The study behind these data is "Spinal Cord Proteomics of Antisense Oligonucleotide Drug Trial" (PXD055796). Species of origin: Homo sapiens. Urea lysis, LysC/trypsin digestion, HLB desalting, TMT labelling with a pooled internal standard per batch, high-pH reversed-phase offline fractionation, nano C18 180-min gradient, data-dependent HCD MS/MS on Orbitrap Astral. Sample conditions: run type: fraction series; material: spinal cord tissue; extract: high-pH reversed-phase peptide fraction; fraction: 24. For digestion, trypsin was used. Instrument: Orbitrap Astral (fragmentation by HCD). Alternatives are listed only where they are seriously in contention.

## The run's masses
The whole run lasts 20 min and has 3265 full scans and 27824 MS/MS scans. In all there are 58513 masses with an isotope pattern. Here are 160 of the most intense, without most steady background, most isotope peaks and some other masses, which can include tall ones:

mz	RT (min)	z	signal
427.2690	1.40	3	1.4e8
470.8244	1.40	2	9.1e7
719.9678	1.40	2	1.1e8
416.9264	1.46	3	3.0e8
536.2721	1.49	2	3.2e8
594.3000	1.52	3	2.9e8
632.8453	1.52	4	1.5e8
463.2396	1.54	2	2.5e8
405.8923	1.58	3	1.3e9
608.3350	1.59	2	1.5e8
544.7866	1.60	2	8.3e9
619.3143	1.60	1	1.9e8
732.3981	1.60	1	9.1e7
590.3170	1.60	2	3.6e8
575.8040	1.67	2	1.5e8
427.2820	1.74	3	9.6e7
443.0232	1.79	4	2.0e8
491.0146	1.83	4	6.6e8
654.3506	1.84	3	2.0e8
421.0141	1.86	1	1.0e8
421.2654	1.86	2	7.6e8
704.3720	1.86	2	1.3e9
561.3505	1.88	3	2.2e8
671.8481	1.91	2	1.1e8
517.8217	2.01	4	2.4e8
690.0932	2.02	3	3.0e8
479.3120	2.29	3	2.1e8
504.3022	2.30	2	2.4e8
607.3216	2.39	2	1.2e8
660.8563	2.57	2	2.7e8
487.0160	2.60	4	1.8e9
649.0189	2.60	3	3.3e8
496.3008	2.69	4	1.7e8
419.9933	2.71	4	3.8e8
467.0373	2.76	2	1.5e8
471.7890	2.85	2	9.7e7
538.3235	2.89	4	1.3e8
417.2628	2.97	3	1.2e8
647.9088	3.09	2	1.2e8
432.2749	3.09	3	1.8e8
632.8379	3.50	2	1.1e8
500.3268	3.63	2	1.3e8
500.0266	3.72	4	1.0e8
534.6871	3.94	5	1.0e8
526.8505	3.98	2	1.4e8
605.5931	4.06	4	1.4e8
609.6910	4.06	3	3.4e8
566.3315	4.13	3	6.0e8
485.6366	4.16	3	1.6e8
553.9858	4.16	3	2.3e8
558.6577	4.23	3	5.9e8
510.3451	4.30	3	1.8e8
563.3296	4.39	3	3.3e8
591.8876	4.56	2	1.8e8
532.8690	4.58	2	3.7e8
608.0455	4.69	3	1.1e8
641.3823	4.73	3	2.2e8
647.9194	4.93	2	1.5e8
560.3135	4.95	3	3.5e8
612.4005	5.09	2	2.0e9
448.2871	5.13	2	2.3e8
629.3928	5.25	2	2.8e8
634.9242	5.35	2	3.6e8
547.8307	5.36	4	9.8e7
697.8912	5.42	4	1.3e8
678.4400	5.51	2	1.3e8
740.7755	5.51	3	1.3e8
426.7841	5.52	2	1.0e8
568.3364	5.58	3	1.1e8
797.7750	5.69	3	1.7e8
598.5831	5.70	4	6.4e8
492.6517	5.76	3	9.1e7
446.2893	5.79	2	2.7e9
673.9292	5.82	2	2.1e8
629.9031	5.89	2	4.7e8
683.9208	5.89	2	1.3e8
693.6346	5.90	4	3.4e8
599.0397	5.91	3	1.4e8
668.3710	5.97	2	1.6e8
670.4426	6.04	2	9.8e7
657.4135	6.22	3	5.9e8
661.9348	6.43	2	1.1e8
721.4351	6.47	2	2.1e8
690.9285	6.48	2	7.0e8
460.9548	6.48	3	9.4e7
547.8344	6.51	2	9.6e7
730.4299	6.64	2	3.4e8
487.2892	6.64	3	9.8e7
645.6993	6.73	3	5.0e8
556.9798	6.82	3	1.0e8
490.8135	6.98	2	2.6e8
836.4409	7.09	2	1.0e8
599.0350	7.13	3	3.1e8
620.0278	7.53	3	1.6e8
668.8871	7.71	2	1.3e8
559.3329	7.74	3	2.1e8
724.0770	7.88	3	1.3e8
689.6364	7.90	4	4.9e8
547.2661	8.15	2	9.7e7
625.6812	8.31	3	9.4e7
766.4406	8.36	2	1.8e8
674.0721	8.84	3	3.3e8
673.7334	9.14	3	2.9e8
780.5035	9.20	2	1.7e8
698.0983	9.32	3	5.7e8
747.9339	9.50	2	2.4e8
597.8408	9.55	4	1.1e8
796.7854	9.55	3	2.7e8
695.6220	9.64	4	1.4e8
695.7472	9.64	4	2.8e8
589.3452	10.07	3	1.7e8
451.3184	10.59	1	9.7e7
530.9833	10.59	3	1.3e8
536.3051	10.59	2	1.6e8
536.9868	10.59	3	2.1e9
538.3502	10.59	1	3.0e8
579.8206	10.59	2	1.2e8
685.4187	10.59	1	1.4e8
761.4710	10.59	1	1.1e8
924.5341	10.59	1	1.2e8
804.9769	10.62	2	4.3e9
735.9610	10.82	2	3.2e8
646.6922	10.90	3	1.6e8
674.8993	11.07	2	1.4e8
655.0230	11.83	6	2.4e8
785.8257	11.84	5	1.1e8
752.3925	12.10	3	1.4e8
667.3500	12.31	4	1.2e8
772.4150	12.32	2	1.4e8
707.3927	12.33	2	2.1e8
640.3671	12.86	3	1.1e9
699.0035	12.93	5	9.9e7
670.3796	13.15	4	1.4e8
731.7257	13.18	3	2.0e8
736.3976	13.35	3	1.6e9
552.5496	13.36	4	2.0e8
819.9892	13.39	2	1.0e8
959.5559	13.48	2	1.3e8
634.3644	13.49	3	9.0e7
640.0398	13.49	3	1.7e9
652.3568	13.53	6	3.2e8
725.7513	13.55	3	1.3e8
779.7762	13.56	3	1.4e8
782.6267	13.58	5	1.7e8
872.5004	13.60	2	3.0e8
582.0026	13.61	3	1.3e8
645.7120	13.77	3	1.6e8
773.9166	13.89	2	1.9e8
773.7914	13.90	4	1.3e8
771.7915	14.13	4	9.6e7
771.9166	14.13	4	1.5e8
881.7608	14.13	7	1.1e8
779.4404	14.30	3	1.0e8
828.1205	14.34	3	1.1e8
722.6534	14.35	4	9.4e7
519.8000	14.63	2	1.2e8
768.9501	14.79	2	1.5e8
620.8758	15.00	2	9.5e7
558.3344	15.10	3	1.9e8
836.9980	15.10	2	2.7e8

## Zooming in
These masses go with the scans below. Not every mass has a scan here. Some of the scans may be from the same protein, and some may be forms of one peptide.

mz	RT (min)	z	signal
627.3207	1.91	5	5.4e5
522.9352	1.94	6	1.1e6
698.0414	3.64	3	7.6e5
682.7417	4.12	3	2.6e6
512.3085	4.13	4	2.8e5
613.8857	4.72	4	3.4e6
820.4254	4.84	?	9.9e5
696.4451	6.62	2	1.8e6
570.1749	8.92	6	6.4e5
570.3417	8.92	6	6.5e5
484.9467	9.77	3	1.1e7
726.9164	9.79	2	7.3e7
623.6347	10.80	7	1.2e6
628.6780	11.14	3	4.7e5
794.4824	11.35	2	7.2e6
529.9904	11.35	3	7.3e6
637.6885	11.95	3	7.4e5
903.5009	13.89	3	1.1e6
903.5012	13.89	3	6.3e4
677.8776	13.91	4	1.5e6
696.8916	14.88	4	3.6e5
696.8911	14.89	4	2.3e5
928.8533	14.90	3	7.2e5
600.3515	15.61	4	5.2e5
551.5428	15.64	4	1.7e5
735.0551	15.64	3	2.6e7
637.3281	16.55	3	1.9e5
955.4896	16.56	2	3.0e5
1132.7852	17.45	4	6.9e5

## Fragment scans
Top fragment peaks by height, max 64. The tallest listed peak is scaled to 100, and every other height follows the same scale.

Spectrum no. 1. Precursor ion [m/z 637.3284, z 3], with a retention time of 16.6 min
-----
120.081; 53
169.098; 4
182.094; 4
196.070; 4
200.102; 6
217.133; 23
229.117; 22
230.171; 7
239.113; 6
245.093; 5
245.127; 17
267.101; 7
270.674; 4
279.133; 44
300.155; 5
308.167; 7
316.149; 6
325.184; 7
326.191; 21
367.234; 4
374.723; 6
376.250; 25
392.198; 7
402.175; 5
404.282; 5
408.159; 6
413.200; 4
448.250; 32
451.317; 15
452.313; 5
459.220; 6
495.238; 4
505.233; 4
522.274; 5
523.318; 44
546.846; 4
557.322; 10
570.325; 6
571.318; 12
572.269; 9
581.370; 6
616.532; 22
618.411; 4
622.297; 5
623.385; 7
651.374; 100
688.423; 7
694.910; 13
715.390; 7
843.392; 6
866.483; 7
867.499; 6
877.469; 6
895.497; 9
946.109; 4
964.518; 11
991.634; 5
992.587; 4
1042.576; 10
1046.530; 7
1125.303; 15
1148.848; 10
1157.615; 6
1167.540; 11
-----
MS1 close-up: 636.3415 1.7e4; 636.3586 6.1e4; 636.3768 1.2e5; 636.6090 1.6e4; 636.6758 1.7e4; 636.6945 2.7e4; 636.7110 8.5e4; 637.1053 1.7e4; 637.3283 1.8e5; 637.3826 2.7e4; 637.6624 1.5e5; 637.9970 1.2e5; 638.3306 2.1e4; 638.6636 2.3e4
Peak assignments:
- 120.081: imm(F)
- 279.133: y2
- 376.250: b1
- 392.198: int(PFF)
- 408.159: y3-H2O
- 523.318: b2
- 623.385: a3
- 651.374: b3
- 867.499: a5
- 895.497: b5
Peptide matches: {"(tmtpro)-AFQPFFVELTM(ox)PY": "secure"}
Protein: Alpha-2-macroglobulin (A2M, P01023) (or a close relative)

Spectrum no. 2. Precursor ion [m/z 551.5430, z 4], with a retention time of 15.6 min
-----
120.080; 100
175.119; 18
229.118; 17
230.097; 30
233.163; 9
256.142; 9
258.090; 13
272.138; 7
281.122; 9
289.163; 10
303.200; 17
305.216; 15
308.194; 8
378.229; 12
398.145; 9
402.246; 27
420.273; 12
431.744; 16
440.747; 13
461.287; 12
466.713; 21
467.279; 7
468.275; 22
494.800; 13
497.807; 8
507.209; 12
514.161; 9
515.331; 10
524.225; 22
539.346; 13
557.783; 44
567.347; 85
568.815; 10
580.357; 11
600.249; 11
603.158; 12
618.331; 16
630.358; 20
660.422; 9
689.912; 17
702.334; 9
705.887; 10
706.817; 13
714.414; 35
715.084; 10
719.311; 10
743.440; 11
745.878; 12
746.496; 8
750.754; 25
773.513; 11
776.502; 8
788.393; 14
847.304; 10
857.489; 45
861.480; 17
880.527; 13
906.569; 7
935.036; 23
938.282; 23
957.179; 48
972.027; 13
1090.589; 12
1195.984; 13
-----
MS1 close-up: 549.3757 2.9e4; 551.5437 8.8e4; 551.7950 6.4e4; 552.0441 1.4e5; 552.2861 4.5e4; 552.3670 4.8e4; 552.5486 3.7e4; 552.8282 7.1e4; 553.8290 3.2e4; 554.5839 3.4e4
Peak assignments:
- 120.080: imm(F)
- 175.119: y1
- 229.118: int(LD)
- 230.097: int(PC(cam)-CO)
- 258.090: int(PC(cam))
- 272.138: y2-NH3
- 289.163: y2
- 305.216: whole tag
- 402.246: y3
- 468.275: b1
- 515.331: y4
- 539.346: a2
- 557.783: y9 2+
- 567.347: b2
- 600.249: int(PC(cam)NLD)
- 630.358: y5
- 714.414: b3
- 743.440: y6
- 857.489: y7
- 861.480: b4
Peptide matches: {"(tmtpro)-YVFFLDPC(cam)NLDLINR": "secure"}
Protein: Choline transporter-like protein 1 (SLC44A1, Q8WWI5)

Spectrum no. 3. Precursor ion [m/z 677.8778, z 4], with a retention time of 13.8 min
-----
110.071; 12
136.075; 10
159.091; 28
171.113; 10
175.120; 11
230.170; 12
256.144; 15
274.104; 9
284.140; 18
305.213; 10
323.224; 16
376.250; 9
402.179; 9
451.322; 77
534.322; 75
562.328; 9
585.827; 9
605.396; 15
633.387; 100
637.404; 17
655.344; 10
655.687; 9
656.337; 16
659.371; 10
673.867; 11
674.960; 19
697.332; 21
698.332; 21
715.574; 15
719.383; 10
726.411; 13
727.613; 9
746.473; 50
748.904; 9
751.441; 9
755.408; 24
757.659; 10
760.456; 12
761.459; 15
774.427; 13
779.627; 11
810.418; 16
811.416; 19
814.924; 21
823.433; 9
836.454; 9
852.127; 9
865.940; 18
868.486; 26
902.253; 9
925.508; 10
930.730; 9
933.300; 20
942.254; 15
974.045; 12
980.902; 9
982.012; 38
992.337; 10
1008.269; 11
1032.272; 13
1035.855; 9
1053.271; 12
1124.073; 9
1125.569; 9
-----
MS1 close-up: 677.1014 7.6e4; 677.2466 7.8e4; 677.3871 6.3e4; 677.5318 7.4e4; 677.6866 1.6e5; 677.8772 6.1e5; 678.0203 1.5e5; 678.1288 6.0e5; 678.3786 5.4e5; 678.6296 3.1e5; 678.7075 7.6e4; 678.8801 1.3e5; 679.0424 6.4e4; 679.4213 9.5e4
Peak assignments:
- 159.091: imm(W)
- 305.213: whole tag
- 376.250: b1
- 402.179: int(C(cam)IQ)
- 451.322: y1
- 534.322: b3
- 605.396: a4
- 633.387: b4
- 637.404: y2
- 697.332: int(PPTC(cam)IQ)
- 746.473: b5
- 751.441: y3
- 925.508: y5
- 982.012: y14 2+
Peptide matches: {"(tmtpro)-ASAVLPPTC(cam)IQLLDSSNWK(tmtpro)": "probable"}
Protein: Cytoskeleton-associated protein 5 (CKAP5, Q14008)

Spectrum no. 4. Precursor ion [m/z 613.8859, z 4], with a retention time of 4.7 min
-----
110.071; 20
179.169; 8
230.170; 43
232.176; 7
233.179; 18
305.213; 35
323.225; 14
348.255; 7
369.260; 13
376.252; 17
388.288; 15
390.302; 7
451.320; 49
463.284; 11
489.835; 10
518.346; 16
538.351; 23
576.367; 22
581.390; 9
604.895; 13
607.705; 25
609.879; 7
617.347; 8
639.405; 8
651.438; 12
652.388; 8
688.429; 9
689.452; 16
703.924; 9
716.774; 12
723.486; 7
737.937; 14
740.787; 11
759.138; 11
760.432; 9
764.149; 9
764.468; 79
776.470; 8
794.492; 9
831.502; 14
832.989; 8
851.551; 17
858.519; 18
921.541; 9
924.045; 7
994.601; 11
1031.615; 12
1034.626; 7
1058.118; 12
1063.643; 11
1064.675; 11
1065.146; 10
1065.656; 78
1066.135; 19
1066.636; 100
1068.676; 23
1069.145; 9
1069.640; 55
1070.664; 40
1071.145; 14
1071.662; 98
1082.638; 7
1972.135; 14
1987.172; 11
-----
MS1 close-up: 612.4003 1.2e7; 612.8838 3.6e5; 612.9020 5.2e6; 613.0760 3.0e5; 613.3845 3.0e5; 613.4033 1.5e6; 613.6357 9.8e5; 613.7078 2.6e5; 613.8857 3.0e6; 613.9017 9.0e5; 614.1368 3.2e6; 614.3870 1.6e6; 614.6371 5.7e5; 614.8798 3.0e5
Peak assignments:
- 305.213: whole tag
- 369.260: b1 2+
- 451.320: y1
- 489.835: b3 2+
- 518.346: b4 2+
- 639.405: b6 2+
- 703.924: b7 2+
- 737.937: y7 2+
- 776.470: b8-H2O 2+
- 858.519: y9 2+
Peptide matches: {"(tmtpro)-K(tmtpro)IQGIEEYK(tmtpro)K(tmtpro)": "probable"}
Protein: Cytoplasmic dynein 1 light intermediate chain 1 (DYNC1LI1, Q9Y6G9)

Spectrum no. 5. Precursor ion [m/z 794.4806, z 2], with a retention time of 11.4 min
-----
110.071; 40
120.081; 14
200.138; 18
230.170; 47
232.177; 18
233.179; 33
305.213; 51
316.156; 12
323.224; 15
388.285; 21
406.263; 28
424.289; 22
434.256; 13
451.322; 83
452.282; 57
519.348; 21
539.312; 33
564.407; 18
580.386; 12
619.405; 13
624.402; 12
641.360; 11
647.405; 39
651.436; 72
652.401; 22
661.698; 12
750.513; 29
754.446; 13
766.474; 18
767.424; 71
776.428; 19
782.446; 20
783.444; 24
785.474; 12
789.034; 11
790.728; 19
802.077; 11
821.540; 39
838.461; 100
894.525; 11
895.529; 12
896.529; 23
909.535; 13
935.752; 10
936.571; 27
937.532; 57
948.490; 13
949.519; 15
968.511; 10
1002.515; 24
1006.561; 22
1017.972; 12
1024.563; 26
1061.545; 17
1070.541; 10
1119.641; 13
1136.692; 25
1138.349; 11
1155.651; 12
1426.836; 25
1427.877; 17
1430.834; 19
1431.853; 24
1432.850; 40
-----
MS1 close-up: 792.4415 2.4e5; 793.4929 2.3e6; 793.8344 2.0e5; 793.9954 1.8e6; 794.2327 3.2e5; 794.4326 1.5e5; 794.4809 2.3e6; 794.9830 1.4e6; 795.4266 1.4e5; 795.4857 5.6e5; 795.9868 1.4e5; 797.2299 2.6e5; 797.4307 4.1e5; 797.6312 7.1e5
Peak assignments:
- 120.081: imm(F)
- 305.213: whole tag
- 424.289: a1
- 451.322: y1
- 452.282: b1
- 539.312: b2
- 564.407: y2
- 624.402: a3
- 651.436: y3
- 652.401: b3
- 750.513: y4
- 767.424: b4
- 785.474: precursor-H2O 2+
- 821.540: y5
- 838.461: b5
- 909.535: a6
- 936.571: y6
- 937.532: b6
- 1006.561: b7-H2O
- 1024.563: b7
- 1119.641: b8-H2O
- 1136.692: y8
Peptide matches: {"(tmtpro)-FSLDAVSLK(tmtpro)": "secure"}
Protein: Cytoplasmic dynein 1 light intermediate chain 1 (DYNC1LI1, Q9Y6G9)

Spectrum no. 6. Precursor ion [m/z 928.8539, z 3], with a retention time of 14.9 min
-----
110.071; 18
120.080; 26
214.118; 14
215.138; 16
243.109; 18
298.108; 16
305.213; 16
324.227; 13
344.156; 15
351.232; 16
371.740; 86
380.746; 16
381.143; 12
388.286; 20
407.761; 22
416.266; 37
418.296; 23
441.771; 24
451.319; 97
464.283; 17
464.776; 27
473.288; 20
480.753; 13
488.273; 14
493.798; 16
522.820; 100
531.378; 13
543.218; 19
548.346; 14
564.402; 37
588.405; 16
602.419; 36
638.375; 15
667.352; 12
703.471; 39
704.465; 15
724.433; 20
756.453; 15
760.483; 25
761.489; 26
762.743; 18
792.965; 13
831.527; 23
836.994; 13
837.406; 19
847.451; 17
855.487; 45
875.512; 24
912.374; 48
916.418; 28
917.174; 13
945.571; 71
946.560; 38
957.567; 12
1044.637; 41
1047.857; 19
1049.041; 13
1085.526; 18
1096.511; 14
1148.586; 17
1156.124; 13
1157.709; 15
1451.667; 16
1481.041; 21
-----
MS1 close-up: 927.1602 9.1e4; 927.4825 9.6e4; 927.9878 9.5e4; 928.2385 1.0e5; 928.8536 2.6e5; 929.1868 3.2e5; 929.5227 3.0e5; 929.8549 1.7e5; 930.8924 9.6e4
Peak assignments:
- 243.109: int(GAN)
- 305.213: whole tag
- 344.156: int(TGAN)
- 418.296: b1
- 451.319: y1
- 531.378: b2
- 564.402: y2
- 602.419: b3
- 703.471: b4
- 724.433: y3
- 760.483: b5
- 831.527: b6
- 855.487: y4
- 945.571: b7
- 1044.637: b8
- 1085.526: y6
- 1157.709: b9
Peptide matches: {"(tmtpro)-ILATGANVILTTGGIDDMC(cam)LK(tmtpro)": "secure"}
Protein: T-complex protein 1 subunit alpha (TCP1, P17987)

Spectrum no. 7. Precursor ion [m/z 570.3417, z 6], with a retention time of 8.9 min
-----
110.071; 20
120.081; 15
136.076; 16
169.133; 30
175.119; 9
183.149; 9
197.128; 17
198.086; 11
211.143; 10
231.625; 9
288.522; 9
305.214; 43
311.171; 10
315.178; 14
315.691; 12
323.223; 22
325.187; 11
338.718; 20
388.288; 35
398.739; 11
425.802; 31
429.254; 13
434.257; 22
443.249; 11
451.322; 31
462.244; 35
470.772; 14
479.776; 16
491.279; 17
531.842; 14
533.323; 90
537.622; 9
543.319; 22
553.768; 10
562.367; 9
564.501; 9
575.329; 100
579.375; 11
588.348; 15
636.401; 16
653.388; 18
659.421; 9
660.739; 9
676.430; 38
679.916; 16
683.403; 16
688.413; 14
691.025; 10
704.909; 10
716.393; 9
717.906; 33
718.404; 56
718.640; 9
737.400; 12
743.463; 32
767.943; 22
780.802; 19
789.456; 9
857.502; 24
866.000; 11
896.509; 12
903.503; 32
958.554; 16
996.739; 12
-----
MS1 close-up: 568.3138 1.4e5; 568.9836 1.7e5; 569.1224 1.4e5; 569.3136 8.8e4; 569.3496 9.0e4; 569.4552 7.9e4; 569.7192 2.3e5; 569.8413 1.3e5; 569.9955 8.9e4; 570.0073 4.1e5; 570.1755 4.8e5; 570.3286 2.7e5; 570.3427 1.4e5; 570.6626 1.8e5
Peak assignments:
- 136.076: imm(Y)
- 305.214: whole tag
- 338.718: y3 2+
- 425.802: b2 2+
- 451.322: y1
- 531.842: b4 2+
- 579.375: y2
- 636.401: y5 2+
- 653.388: b7 2+
- 660.739: y12 3+
- 676.430: y3
- 679.916: y6 2+
- 717.906: b8 2+
- 718.404: b8 2+ isotope
Peptide matches: {"(tmtpro)-LK(tmtpro)PDEGGEVPVLNVSYK(tmtpro)PQK(tmtpro) isolated at M+3": "probable"}
Protein: ATP-binding cassette sub-family E member 1 (ABCE1, P61221)

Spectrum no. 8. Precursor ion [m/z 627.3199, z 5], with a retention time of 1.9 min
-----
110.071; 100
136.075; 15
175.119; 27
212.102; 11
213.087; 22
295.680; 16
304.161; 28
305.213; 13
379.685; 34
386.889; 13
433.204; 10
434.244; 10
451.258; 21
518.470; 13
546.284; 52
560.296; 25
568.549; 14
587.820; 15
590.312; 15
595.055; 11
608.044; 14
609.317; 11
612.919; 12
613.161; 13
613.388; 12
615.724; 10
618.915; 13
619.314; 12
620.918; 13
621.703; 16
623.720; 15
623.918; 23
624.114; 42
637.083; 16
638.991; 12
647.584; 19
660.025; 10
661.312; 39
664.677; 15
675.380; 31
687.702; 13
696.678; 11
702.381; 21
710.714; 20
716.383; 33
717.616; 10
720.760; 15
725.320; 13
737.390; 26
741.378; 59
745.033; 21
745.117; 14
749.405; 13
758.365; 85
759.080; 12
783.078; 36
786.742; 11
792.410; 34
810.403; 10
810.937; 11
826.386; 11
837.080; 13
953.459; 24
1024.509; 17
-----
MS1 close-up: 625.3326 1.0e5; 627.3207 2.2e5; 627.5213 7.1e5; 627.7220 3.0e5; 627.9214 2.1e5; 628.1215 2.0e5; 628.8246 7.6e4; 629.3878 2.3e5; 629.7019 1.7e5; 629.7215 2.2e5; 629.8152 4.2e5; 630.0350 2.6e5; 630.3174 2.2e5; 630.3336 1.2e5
Peak assignments:
- 110.071: imm(H)
- 175.119: y1
- 295.680: b2 2+
- 304.161: y2
- 305.213: whole tag
- 379.685: y6 2+
- 433.204: y3
- 451.258: b5 2+
- 546.284: y4
- 623.720: precursor-H2O 5+
- 623.918: precursor-NH3 5+
- 624.114: precursor-NH3 5+ isotope
- 661.312: y5
- 749.405: b10 2+
- 758.365: y6
- 792.410: b17 3+
Peptide matches: {"(tmtpro)-ERPVDREPVDREPVVC(cam)HPDLEER": "probable"}
Protein: Tether containing UBX domain for GLUT4 (ASPSCR1, Q9BZE9)

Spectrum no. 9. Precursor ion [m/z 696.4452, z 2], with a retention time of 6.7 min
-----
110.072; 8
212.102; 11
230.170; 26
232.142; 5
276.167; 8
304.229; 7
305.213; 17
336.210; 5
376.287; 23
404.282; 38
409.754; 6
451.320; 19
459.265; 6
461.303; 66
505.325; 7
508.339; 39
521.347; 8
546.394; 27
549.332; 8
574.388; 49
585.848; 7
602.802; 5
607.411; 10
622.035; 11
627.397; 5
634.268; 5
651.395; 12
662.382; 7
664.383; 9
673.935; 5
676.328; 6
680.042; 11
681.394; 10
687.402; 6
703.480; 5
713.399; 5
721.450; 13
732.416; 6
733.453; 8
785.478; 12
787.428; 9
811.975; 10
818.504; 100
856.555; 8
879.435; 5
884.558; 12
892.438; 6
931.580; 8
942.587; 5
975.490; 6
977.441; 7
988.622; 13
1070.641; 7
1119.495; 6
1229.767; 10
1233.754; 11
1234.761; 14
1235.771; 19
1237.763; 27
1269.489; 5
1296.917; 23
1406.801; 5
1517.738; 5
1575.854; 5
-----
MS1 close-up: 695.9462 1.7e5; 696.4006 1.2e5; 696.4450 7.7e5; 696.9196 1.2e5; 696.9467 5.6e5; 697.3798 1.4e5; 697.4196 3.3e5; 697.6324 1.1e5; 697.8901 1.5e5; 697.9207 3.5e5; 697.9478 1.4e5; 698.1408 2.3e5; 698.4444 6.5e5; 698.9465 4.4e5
Peak assignments:
- 212.102: int(PN)
- 305.213: whole tag
- 376.287: a1
- 404.282: b1
- 409.754: y5 2+
- 451.320: y1
- 461.303: b2
- 508.339: y2
- 546.394: a3
- 574.388: b3
- 607.411: y3
- 721.450: y4
- 785.478: b5
- 818.504: y5
- 856.555: a6
- 884.558: b6
- 931.580: y6
- 988.622: y7
Peptide matches: {"(tmtpro)-VGLPNVGK(tmtpro)": "secure"}
Protein: Obg-like ATPase 1 (OLA1, Q9NTK5) (or a close relative)

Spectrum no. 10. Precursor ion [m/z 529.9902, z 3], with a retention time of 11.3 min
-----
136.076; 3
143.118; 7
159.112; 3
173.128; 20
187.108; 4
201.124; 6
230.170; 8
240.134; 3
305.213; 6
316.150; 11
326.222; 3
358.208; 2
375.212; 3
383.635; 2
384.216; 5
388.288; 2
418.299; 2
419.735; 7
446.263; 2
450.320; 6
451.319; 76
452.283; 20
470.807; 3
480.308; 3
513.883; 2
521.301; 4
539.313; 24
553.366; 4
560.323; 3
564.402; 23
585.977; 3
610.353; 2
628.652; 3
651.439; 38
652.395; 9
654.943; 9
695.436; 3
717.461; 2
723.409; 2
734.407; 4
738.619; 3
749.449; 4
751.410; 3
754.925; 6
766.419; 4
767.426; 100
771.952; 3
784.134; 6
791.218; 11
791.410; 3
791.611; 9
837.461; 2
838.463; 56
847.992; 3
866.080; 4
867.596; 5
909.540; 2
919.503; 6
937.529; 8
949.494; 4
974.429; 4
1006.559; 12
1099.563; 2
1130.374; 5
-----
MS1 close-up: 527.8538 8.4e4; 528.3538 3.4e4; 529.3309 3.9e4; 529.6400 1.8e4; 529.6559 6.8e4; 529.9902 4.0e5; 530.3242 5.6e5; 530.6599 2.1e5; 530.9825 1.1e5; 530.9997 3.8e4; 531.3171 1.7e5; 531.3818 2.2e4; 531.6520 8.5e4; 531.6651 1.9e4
Same neutral mass as scan 5, in a different charge state and at about the same time. Recurring here: scan 5's b2, b3, b4, b5, b6, y1, y2 and y3.
Peak assignments:
- 159.112: int(VS-CO)
- 173.128: int(SL-CO)
- 187.108: int(VS)
- 201.124: int(SL)
- 305.213: whole tag
- 316.150: int(SLD)
- 326.222: y3 2+
- 451.319: y1
- 452.283: b1
- 521.301: b2-H2O
- 539.313: b2
- 564.402: y2
- 651.439: y3
- 652.395: b3
- 767.426: b4
- 838.463: b5
- 909.540: a6
- 937.529: b6
- 1006.559: b7-H2O
Peptide matches: {"(tmtpro)-FSLDAVSLK(tmtpro)": "secure"}
Protein: Cytoplasmic dynein 1 light intermediate chain 1 (DYNC1LI1, Q9Y6G9)

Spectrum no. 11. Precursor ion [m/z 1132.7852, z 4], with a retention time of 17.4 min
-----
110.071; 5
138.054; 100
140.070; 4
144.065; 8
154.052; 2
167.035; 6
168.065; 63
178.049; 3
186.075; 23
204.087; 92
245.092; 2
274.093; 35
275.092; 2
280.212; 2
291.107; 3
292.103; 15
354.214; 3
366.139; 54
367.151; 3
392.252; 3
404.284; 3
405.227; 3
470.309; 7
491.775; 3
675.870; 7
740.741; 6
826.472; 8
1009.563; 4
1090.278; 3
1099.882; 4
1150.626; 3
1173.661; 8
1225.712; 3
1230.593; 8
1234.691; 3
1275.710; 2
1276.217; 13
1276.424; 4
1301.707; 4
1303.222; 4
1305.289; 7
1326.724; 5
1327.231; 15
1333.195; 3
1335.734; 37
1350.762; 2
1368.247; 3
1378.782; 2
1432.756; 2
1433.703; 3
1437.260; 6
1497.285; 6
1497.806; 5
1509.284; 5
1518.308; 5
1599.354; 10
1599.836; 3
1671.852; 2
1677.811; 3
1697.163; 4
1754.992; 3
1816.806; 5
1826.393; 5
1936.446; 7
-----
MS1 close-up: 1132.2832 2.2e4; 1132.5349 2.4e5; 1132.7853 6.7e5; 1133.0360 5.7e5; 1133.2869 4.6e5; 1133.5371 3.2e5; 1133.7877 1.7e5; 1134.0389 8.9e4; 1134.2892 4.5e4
Peak assignments:
- 138.054: HexNAc fragment oxonium
- 144.065: HexNAc fragment oxonium
- 168.065: HexNAc-2H2O oxonium
- 186.075: HexNAc-H2O oxonium
- 204.087: HexNAc oxonium
- 274.093: NeuAc-H2O oxonium
- 292.103: NeuAc oxonium
- 354.214: y3-NH3
- 366.139: HexHexNAc oxonium
- 404.284: b1
- 405.227: y7-NH3 2+
- 470.309: y4
- 826.472: y7
- 1009.563: y9-NH3
- 1173.661: y10
- 1335.734: Y1 2+
- 1437.260: Y2 2+
- 1518.308: Y3 2+
- 1599.354: Y4 2+
- 1754.992: b13
Peptide matches: {"(tmtpro)-VSN(HexNAc4Hex5Fuc1NeuAc1)QTLSLFFTVLQDVPVR isolated at M+1": "probable"}
Protein: Alpha-2-macroglobulin (A2M, P01023)

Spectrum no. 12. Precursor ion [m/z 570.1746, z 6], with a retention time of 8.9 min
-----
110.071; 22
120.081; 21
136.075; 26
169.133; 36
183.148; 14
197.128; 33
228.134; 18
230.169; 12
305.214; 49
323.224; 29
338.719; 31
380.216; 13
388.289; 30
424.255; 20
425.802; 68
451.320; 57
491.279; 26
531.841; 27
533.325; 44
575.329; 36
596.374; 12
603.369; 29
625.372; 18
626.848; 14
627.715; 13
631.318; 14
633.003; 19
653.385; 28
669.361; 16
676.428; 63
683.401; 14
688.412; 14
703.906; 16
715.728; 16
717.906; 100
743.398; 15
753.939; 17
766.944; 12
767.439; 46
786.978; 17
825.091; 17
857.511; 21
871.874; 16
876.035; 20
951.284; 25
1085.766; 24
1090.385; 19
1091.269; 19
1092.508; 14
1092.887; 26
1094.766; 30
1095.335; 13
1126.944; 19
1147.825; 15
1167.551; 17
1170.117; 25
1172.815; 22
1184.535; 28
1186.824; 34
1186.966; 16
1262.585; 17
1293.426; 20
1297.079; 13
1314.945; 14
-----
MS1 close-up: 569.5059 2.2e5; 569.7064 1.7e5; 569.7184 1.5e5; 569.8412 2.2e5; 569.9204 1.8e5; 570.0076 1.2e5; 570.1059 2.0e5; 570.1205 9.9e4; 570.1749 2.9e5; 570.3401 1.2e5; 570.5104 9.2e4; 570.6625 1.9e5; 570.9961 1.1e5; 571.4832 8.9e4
Peak assignments:
- 136.075: imm(Y)
- 305.214: whole tag
- 338.719: y3 2+
- 424.255: int(PVLN)
- 425.802: b2 2+
- 451.320: y1
- 531.841: b4 2+
- 627.715: y11 3+
- 653.385: b7 2+
- 676.428: y3
- 683.401: int(SYK(tmtpro))
- 717.906: b8 2+
- 767.439: b9 2+
Peptide matches: {"(tmtpro)-LK(tmtpro)PDEGGEVPVLNVSYK(tmtpro)PQK(tmtpro) isolated at M+2": "probable"}
Protein: ATP-binding cassette sub-family E member 1 (ABCE1, P61221)

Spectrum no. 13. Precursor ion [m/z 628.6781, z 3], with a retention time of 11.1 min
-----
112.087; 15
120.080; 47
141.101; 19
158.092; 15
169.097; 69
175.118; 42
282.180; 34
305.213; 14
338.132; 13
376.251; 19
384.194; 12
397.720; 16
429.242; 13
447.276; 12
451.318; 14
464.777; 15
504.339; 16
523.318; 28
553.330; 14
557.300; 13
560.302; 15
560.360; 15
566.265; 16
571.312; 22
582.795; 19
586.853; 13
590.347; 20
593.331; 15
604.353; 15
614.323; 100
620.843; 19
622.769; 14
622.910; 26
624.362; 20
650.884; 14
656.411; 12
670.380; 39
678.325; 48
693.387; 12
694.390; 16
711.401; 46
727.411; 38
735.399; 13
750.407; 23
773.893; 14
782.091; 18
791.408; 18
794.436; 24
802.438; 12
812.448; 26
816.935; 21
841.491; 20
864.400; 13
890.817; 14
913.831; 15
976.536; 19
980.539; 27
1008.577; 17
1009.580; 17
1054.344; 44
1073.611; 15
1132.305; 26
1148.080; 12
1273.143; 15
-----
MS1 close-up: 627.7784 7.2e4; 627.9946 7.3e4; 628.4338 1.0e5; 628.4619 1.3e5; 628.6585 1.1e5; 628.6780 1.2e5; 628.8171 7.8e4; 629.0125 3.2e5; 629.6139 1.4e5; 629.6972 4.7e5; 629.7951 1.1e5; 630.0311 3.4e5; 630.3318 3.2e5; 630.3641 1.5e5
Peak assignments:
- 112.087: imm(R-NH3)
- 120.080: imm(F)
- 158.092: y1-NH3
- 175.118: y1
- 282.180: int(PAL)
- 305.213: whole tag
- 376.251: b1
- 523.318: b2
- 614.323: y6-CH4SO
- 624.362: b3
- 678.325: y6
- 693.387: b4-H2O
- 711.401: b4
- 727.411: y7-CH4SO
- 791.408: y7
- 794.436: b5-H2O
- 812.448: b5
- 980.539: b7
- 1008.577: y10-CH4SO
- 1009.580: y10-CH4SO isotope
Peptide matches: {"(tmtpro)-AFTSTPALLGLM(ox)ADR": "secure"}
Protein: Ral guanine nucleotide dissociation stimulator-like 2 (RGL2, O15211)

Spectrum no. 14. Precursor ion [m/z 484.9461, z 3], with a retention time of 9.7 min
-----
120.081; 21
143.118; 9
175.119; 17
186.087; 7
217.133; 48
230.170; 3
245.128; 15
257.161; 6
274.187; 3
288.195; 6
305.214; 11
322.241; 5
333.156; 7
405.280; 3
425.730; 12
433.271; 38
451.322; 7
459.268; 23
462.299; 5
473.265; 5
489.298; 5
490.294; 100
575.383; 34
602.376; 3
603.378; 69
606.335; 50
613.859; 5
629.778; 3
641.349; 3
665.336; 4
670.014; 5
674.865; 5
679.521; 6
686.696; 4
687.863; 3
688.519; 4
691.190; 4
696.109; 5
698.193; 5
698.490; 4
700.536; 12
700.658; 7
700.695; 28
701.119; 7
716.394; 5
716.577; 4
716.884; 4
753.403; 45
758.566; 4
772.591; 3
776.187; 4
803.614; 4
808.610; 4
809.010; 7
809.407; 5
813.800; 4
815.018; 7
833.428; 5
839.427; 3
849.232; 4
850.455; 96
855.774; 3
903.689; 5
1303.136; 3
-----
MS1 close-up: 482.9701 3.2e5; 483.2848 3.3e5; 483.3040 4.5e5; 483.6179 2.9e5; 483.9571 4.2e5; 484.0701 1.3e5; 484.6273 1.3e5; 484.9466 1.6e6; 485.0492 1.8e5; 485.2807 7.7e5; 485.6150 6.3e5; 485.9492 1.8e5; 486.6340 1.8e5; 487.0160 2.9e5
Peak assignments:
- 120.081: imm(F)
- 175.119: y1
- 186.087: int(GQ)
- 217.133: int(PF-CO)
- 245.128: int(PF)
- 257.161: y2-NH3
- 274.187: y2
- 305.214: whole tag
- 333.156: int(FGQ)
- 405.280: a1
- 425.730: y7 2+
- 433.271: b1
- 459.268: y4
- 462.299: a2
- 473.265: b2-NH3
- 490.294: b2
- 575.383: a3
- 603.378: b3
- 606.335: y5
- 753.403: y6
- 833.428: y7-NH3
- 850.455: y7
Peptide matches: {"(tmtpro)-QGIPFFGQVR": "secure"}
Protein: Alpha-2-macroglobulin (A2M, P01023)

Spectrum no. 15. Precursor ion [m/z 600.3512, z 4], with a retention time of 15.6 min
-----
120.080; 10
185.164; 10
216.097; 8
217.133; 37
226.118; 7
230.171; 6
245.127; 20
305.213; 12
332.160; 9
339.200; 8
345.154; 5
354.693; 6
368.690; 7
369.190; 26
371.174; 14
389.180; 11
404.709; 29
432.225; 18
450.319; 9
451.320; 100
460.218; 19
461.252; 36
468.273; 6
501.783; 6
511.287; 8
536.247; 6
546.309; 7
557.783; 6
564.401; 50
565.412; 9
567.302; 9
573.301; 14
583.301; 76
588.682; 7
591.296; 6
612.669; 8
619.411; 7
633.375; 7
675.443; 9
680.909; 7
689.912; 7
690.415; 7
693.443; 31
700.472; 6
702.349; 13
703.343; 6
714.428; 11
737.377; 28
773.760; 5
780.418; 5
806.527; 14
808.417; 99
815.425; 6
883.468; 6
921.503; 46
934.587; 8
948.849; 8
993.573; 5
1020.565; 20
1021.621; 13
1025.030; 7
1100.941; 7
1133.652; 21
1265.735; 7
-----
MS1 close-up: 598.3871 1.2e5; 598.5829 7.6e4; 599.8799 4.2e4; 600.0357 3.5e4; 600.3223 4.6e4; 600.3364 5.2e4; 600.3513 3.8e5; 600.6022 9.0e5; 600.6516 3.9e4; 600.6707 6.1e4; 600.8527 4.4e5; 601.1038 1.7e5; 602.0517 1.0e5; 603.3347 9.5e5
Peak assignments:
- 120.080: imm(F)
- 216.097: int(SGA)
- 217.133: int(PF-CO)
- 226.118: int(PGA)
- 245.127: int(PF)
- 305.213: whole tag
- 332.160: int(PFS)
- 339.200: int(PGAL)
- 389.180: int(PFSG)
- 451.320: y1
- 460.218: int(PFSGA)
- 468.273: b1
- 564.401: y2
- 573.301: int(PFSGAL)
- 583.301: b2
- 633.375: y9 2+
- 675.443: y3-H2O
- 680.909: y10-H2O 2+
- 689.912: y10 2+
- 690.415: y10 2+ isotope
- 693.443: y3
- 737.377: b4
- 780.418: a5
- 806.527: y4
- 808.417: b5
- 921.503: b6
- 934.587: y6
- 1020.565: b7
- 1021.621: y7
- 1133.652: b8
- 1265.735: y9
Peptide matches: {"(tmtpro)-YDPGALVIPFSGALELK(tmtpro)": "secure"}
Protein: Obg-like ATPase 1 (OLA1, Q9NTK5)

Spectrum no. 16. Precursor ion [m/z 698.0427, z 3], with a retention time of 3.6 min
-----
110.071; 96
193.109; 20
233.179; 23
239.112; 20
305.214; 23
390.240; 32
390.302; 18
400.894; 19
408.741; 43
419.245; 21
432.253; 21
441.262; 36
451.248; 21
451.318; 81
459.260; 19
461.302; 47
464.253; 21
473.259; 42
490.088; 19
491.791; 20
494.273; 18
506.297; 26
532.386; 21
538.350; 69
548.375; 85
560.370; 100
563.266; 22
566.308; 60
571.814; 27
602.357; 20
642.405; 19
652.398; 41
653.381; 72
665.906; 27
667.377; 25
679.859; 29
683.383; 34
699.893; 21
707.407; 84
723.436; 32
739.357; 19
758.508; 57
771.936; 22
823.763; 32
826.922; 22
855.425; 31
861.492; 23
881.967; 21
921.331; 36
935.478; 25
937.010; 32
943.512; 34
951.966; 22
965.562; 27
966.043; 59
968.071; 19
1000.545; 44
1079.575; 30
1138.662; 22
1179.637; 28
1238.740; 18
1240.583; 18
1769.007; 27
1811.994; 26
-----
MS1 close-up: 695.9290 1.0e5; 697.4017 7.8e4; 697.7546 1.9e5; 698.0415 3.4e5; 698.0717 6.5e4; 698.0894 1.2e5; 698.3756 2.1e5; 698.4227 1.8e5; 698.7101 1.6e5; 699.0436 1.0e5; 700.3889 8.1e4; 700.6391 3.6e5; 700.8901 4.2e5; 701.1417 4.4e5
Peak assignments:
- 110.071: imm(H)
- 305.214: whole tag
- 451.318: y1
- 461.302: b2
- 464.253: b6-H2O 2+
- 473.259: b6 2+
- 538.350: y2
- 560.370: b3
- 652.398: y3
- 707.407: b4
- 723.436: y4
- 943.512: y6
Peptide matches: {"(tmtpro)-GVVM(ox)HTFGGYANSK(tmtpro)": "secure"}
Protein: WD repeat-containing protein 82 (WDR82, Q6UXN9)

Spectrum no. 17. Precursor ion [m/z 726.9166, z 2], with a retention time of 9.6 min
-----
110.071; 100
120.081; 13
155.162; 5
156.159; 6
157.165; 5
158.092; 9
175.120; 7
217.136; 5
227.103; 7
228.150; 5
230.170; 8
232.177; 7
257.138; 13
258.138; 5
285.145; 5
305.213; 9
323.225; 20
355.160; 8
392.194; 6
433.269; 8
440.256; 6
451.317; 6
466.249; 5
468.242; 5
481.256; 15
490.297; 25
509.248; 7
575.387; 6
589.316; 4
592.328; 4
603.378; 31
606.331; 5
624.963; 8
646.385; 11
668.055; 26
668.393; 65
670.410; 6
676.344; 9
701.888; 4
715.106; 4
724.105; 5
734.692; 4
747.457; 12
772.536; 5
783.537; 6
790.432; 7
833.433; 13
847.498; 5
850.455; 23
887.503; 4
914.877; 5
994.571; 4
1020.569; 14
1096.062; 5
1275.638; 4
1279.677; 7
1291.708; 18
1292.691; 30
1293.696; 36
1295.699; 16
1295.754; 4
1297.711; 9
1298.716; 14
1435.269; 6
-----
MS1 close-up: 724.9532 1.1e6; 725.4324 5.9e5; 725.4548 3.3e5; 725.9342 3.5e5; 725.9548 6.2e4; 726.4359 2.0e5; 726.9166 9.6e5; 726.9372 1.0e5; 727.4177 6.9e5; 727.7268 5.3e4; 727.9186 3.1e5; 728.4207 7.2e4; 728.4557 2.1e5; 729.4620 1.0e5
Same neutral mass as scan 14, at another charge and at about the same time. The peaks in common include scan 14's b1, b2, b3, y1, y5 and y7.
Peak assignments:
- 120.081: imm(F)
- 158.092: y1-NH3
- 175.120: y1
- 305.213: whole tag
- 392.194: int(PFF)
- 433.269: b1
- 490.297: b2
- 575.387: a3
- 589.316: y5-NH3
- 603.378: b3
- 606.331: y5
- 676.344: int(PFFGQV)
- 833.433: y7-NH3
- 847.498: b5
- 850.455: y7
- 994.571: b6
- 1020.569: y9
Peptide matches: {"(tmtpro)-QGIPFFGQVR": "secure"}
Protein: Alpha-2-macroglobulin (A2M, P01023)

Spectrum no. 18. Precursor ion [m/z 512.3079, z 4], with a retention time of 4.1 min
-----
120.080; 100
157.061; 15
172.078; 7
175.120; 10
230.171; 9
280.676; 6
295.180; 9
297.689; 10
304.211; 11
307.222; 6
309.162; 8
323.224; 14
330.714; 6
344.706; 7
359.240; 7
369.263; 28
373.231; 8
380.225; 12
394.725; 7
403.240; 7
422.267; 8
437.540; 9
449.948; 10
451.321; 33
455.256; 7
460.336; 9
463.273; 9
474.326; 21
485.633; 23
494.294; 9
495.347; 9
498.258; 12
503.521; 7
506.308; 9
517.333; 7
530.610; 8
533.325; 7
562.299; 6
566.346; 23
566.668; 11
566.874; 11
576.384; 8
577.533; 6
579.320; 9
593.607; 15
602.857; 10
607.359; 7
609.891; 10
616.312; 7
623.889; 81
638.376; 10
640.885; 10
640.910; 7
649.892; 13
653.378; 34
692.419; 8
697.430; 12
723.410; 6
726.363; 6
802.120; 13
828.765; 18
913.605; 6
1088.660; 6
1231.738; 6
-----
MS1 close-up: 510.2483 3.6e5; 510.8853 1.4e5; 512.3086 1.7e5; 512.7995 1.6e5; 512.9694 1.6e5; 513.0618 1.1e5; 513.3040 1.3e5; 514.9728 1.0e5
Peak assignments:
- 120.080: imm(F)
- 369.263: b1 2+
- 451.321: y1
- 474.326: b3 2+
- 566.346: y2
- 566.874: b6 2+
- 623.889: b8 2+
- 653.378: y3
- 697.430: b9 2+
Peptide matches: {"(tmtpro)-K(tmtpro)PIAGGGGFSDK(tmtpro)": "secure"}
Protein: CD99 antigen-like protein 2 (CD99L2, Q8TCZ2)

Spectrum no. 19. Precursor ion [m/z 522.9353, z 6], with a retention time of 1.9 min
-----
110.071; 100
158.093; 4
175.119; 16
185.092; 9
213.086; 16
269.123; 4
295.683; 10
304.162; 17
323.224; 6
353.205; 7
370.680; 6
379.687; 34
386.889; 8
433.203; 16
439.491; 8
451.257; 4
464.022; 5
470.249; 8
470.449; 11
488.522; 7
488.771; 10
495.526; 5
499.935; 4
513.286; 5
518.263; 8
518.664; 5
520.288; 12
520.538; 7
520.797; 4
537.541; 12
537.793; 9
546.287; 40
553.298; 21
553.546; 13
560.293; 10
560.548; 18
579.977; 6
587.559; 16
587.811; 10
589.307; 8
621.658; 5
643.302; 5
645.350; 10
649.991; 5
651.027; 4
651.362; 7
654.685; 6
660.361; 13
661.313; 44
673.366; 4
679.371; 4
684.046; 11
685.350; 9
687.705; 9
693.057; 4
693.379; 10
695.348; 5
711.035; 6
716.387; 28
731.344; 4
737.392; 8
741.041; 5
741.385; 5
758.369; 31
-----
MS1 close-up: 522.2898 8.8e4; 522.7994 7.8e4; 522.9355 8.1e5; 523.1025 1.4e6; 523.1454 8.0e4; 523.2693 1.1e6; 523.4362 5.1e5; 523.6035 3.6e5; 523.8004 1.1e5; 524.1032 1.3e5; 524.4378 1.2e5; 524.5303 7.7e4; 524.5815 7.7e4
The same neutral mass as scan 8, at another charge and at about the same time. Recurring here: that scan's b5 2+, y1, y2, y3, y4, y5, y6 and y6 2+.
Peak assignments:
- 110.071: imm(H)
- 158.093: y1-NH3
- 175.119: y1
- 185.092: int(PD-CO)
- 213.086: int(PD)
- 295.683: b2 2+
- 304.162: y2
- 353.205: b6 3+
- 370.680: y6-H2O 2+
- 379.687: y6 2+
- 433.203: y3
- 451.257: b5 2+
- 499.935: b10 3+
- 520.797: b6-NH3 2+
- 546.287: y4
- 643.302: y5-H2O
- 660.361: b14 3+
- 661.313: y5
- 693.379: b15 3+
- 731.344: y12-H2O 2+
- 758.369: y6
Peptide matches: {"(tmtpro)-ERPVDREPVDREPVVC(cam)HPDLEER": "secure"}
Protein: Tether containing UBX domain for GLUT4 (ASPSCR1, Q9BZE9)

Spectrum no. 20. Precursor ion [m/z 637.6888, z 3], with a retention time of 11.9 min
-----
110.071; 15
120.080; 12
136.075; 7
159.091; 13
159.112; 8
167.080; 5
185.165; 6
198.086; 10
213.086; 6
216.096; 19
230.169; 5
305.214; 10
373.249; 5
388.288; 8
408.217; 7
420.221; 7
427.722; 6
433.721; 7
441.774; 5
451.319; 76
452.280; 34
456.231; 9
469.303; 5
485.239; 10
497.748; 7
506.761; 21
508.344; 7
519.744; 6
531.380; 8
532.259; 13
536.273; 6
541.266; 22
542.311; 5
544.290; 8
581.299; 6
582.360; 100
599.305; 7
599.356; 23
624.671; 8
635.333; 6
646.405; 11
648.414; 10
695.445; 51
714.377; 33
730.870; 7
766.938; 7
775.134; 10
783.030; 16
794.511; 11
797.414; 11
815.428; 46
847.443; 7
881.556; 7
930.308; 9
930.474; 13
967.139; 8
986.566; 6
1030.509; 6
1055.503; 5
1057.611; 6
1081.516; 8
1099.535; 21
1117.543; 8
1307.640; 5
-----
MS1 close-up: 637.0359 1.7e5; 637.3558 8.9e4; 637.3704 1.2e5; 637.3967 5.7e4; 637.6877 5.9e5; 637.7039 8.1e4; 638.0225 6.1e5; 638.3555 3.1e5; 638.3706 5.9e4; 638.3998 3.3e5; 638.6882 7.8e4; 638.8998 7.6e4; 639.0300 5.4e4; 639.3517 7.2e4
Peak assignments:
- 120.080: imm(F)
- 198.086: int(TN-H2O)
- 216.096: int(TN)
- 305.214: whole tag
- 451.319: y1
- 452.280: b1
- 582.360: y2
- 599.356: b2
- 695.445: y3
- 714.377: b3
- 794.511: y4
- 797.414: b4-H2O
- 815.428: b4
- 881.556: y5
- 1030.509: b6
- 1099.535: b7-H2O
- 1117.543: b7
Peptide matches: {"(tmtpro)-FFDTNTSVLMK(tmtpro)": "secure"}
Protein: Cytoskeleton-associated protein 5 (CKAP5, Q14008)

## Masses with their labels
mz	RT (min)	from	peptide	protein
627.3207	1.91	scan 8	(tmtpro)-ERPVDREPVDREPVVC(cam)HPDLEER	ASPSCR1
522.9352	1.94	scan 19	(tmtpro)-ERPVDREPVDREPVVC(cam)HPDLEER	ASPSCR1
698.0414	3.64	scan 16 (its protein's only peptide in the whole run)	(tmtpro)-GVVM(ox)HTFGGYANSK(tmtpro)	WDR82 (rests on one peptide)
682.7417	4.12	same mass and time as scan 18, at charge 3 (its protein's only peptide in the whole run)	(tmtpro)-K(tmtpro)PIAGGGGFSDK(tmtpro)	CD99L2 (rests on one peptide)
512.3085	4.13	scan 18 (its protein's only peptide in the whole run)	(tmtpro)-K(tmtpro)PIAGGGGFSDK(tmtpro)	CD99L2 (rests on one peptide)
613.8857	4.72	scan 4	(tmtpro)-K(tmtpro)IQGIEEYK(tmtpro)K(tmtpro)	DYNC1LI1
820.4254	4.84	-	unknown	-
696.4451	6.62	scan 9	(tmtpro)-VGLPNVGK(tmtpro)	OLA1 (or a close relative)
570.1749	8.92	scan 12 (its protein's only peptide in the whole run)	(tmtpro)-LK(tmtpro)PDEGGEVPVLNVSYK(tmtpro)PQK(tmtpro) isolated at M+2	ABCE1 (rests on one peptide)
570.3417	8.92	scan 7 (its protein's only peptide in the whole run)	(tmtpro)-LK(tmtpro)PDEGGEVPVLNVSYK(tmtpro)PQK(tmtpro) isolated at M+3	ABCE1 (rests on one peptide)
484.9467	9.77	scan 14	(tmtpro)-QGIPFFGQVR	A2M
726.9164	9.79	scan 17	(tmtpro)-QGIPFFGQVR	A2M
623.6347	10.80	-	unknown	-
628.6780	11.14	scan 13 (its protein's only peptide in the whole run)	(tmtpro)-AFTSTPALLGLM(ox)ADR	RGL2 (rests on one peptide)
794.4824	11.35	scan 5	(tmtpro)-FSLDAVSLK(tmtpro)	DYNC1LI1
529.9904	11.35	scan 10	(tmtpro)-FSLDAVSLK(tmtpro)	DYNC1LI1
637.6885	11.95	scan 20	(tmtpro)-FFDTNTSVLMK(tmtpro)	CKAP5
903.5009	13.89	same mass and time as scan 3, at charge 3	(tmtpro)-ASAVLPPTC(cam)IQLLDSSNWK(tmtpro)	CKAP5
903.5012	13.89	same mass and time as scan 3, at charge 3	(tmtpro)-ASAVLPPTC(cam)IQLLDSSNWK(tmtpro)	CKAP5
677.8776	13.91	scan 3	(tmtpro)-ASAVLPPTC(cam)IQLLDSSNWK(tmtpro)	CKAP5
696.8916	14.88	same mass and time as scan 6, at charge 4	(tmtpro)-ILATGANVILTTGGIDDMC(cam)LK(tmtpro)	TCP1
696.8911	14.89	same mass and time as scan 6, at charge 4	(tmtpro)-ILATGANVILTTGGIDDMC(cam)LK(tmtpro)	TCP1
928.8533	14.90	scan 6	(tmtpro)-ILATGANVILTTGGIDDMC(cam)LK(tmtpro)	TCP1
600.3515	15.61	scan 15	(tmtpro)-YDPGALVIPFSGALELK(tmtpro)	OLA1
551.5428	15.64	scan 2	(tmtpro)-YVFFLDPC(cam)NLDLINR	SLC44A1
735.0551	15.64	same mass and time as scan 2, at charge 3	(tmtpro)-YVFFLDPC(cam)NLDLINR	SLC44A1
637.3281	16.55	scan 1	(tmtpro)-AFQPFFVELTM(ox)PY	A2M (or a close relative)
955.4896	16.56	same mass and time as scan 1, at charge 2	(tmtpro)-AFQPFFVELTM(ox)PY	A2M (or a close relative)
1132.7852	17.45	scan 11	(tmtpro)-VSN(HexNAc4Hex5Fuc1NeuAc1)QTLSLFFTVLQDVPVR isolated at M+1	A2M

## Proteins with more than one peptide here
- Scans 1, 11, 14 and 17: 3 peptides of Alpha-2-macroglobulin (A2M, P01023). These scans cover residues 361-370, 788-800 and 1422-1440 of its 1474 residues. 1 of the peptides could also come from a close relative.
- Scans 3 and 20: 2 peptides of Cytoskeleton-associated protein 5 (CKAP5, Q14008). These scans cover residues 596-614 and 1253-1263 of its 2032 residues.
- Scans 4, 5 and 10: 2 peptides of Cytoplasmic dynein 1 light intermediate chain 1 (DYNC1LI1, Q9Y6G9). These scans cover residues 86-95 and 134-142 of its 523 residues.
- Scans 9 and 15: 2 peptides of Obg-like ATPase 1 (OLA1, Q9NTK5). These scans cover residues 28-35 and 254-270 of its 396 residues. 1 of the peptides could also come from a close relative.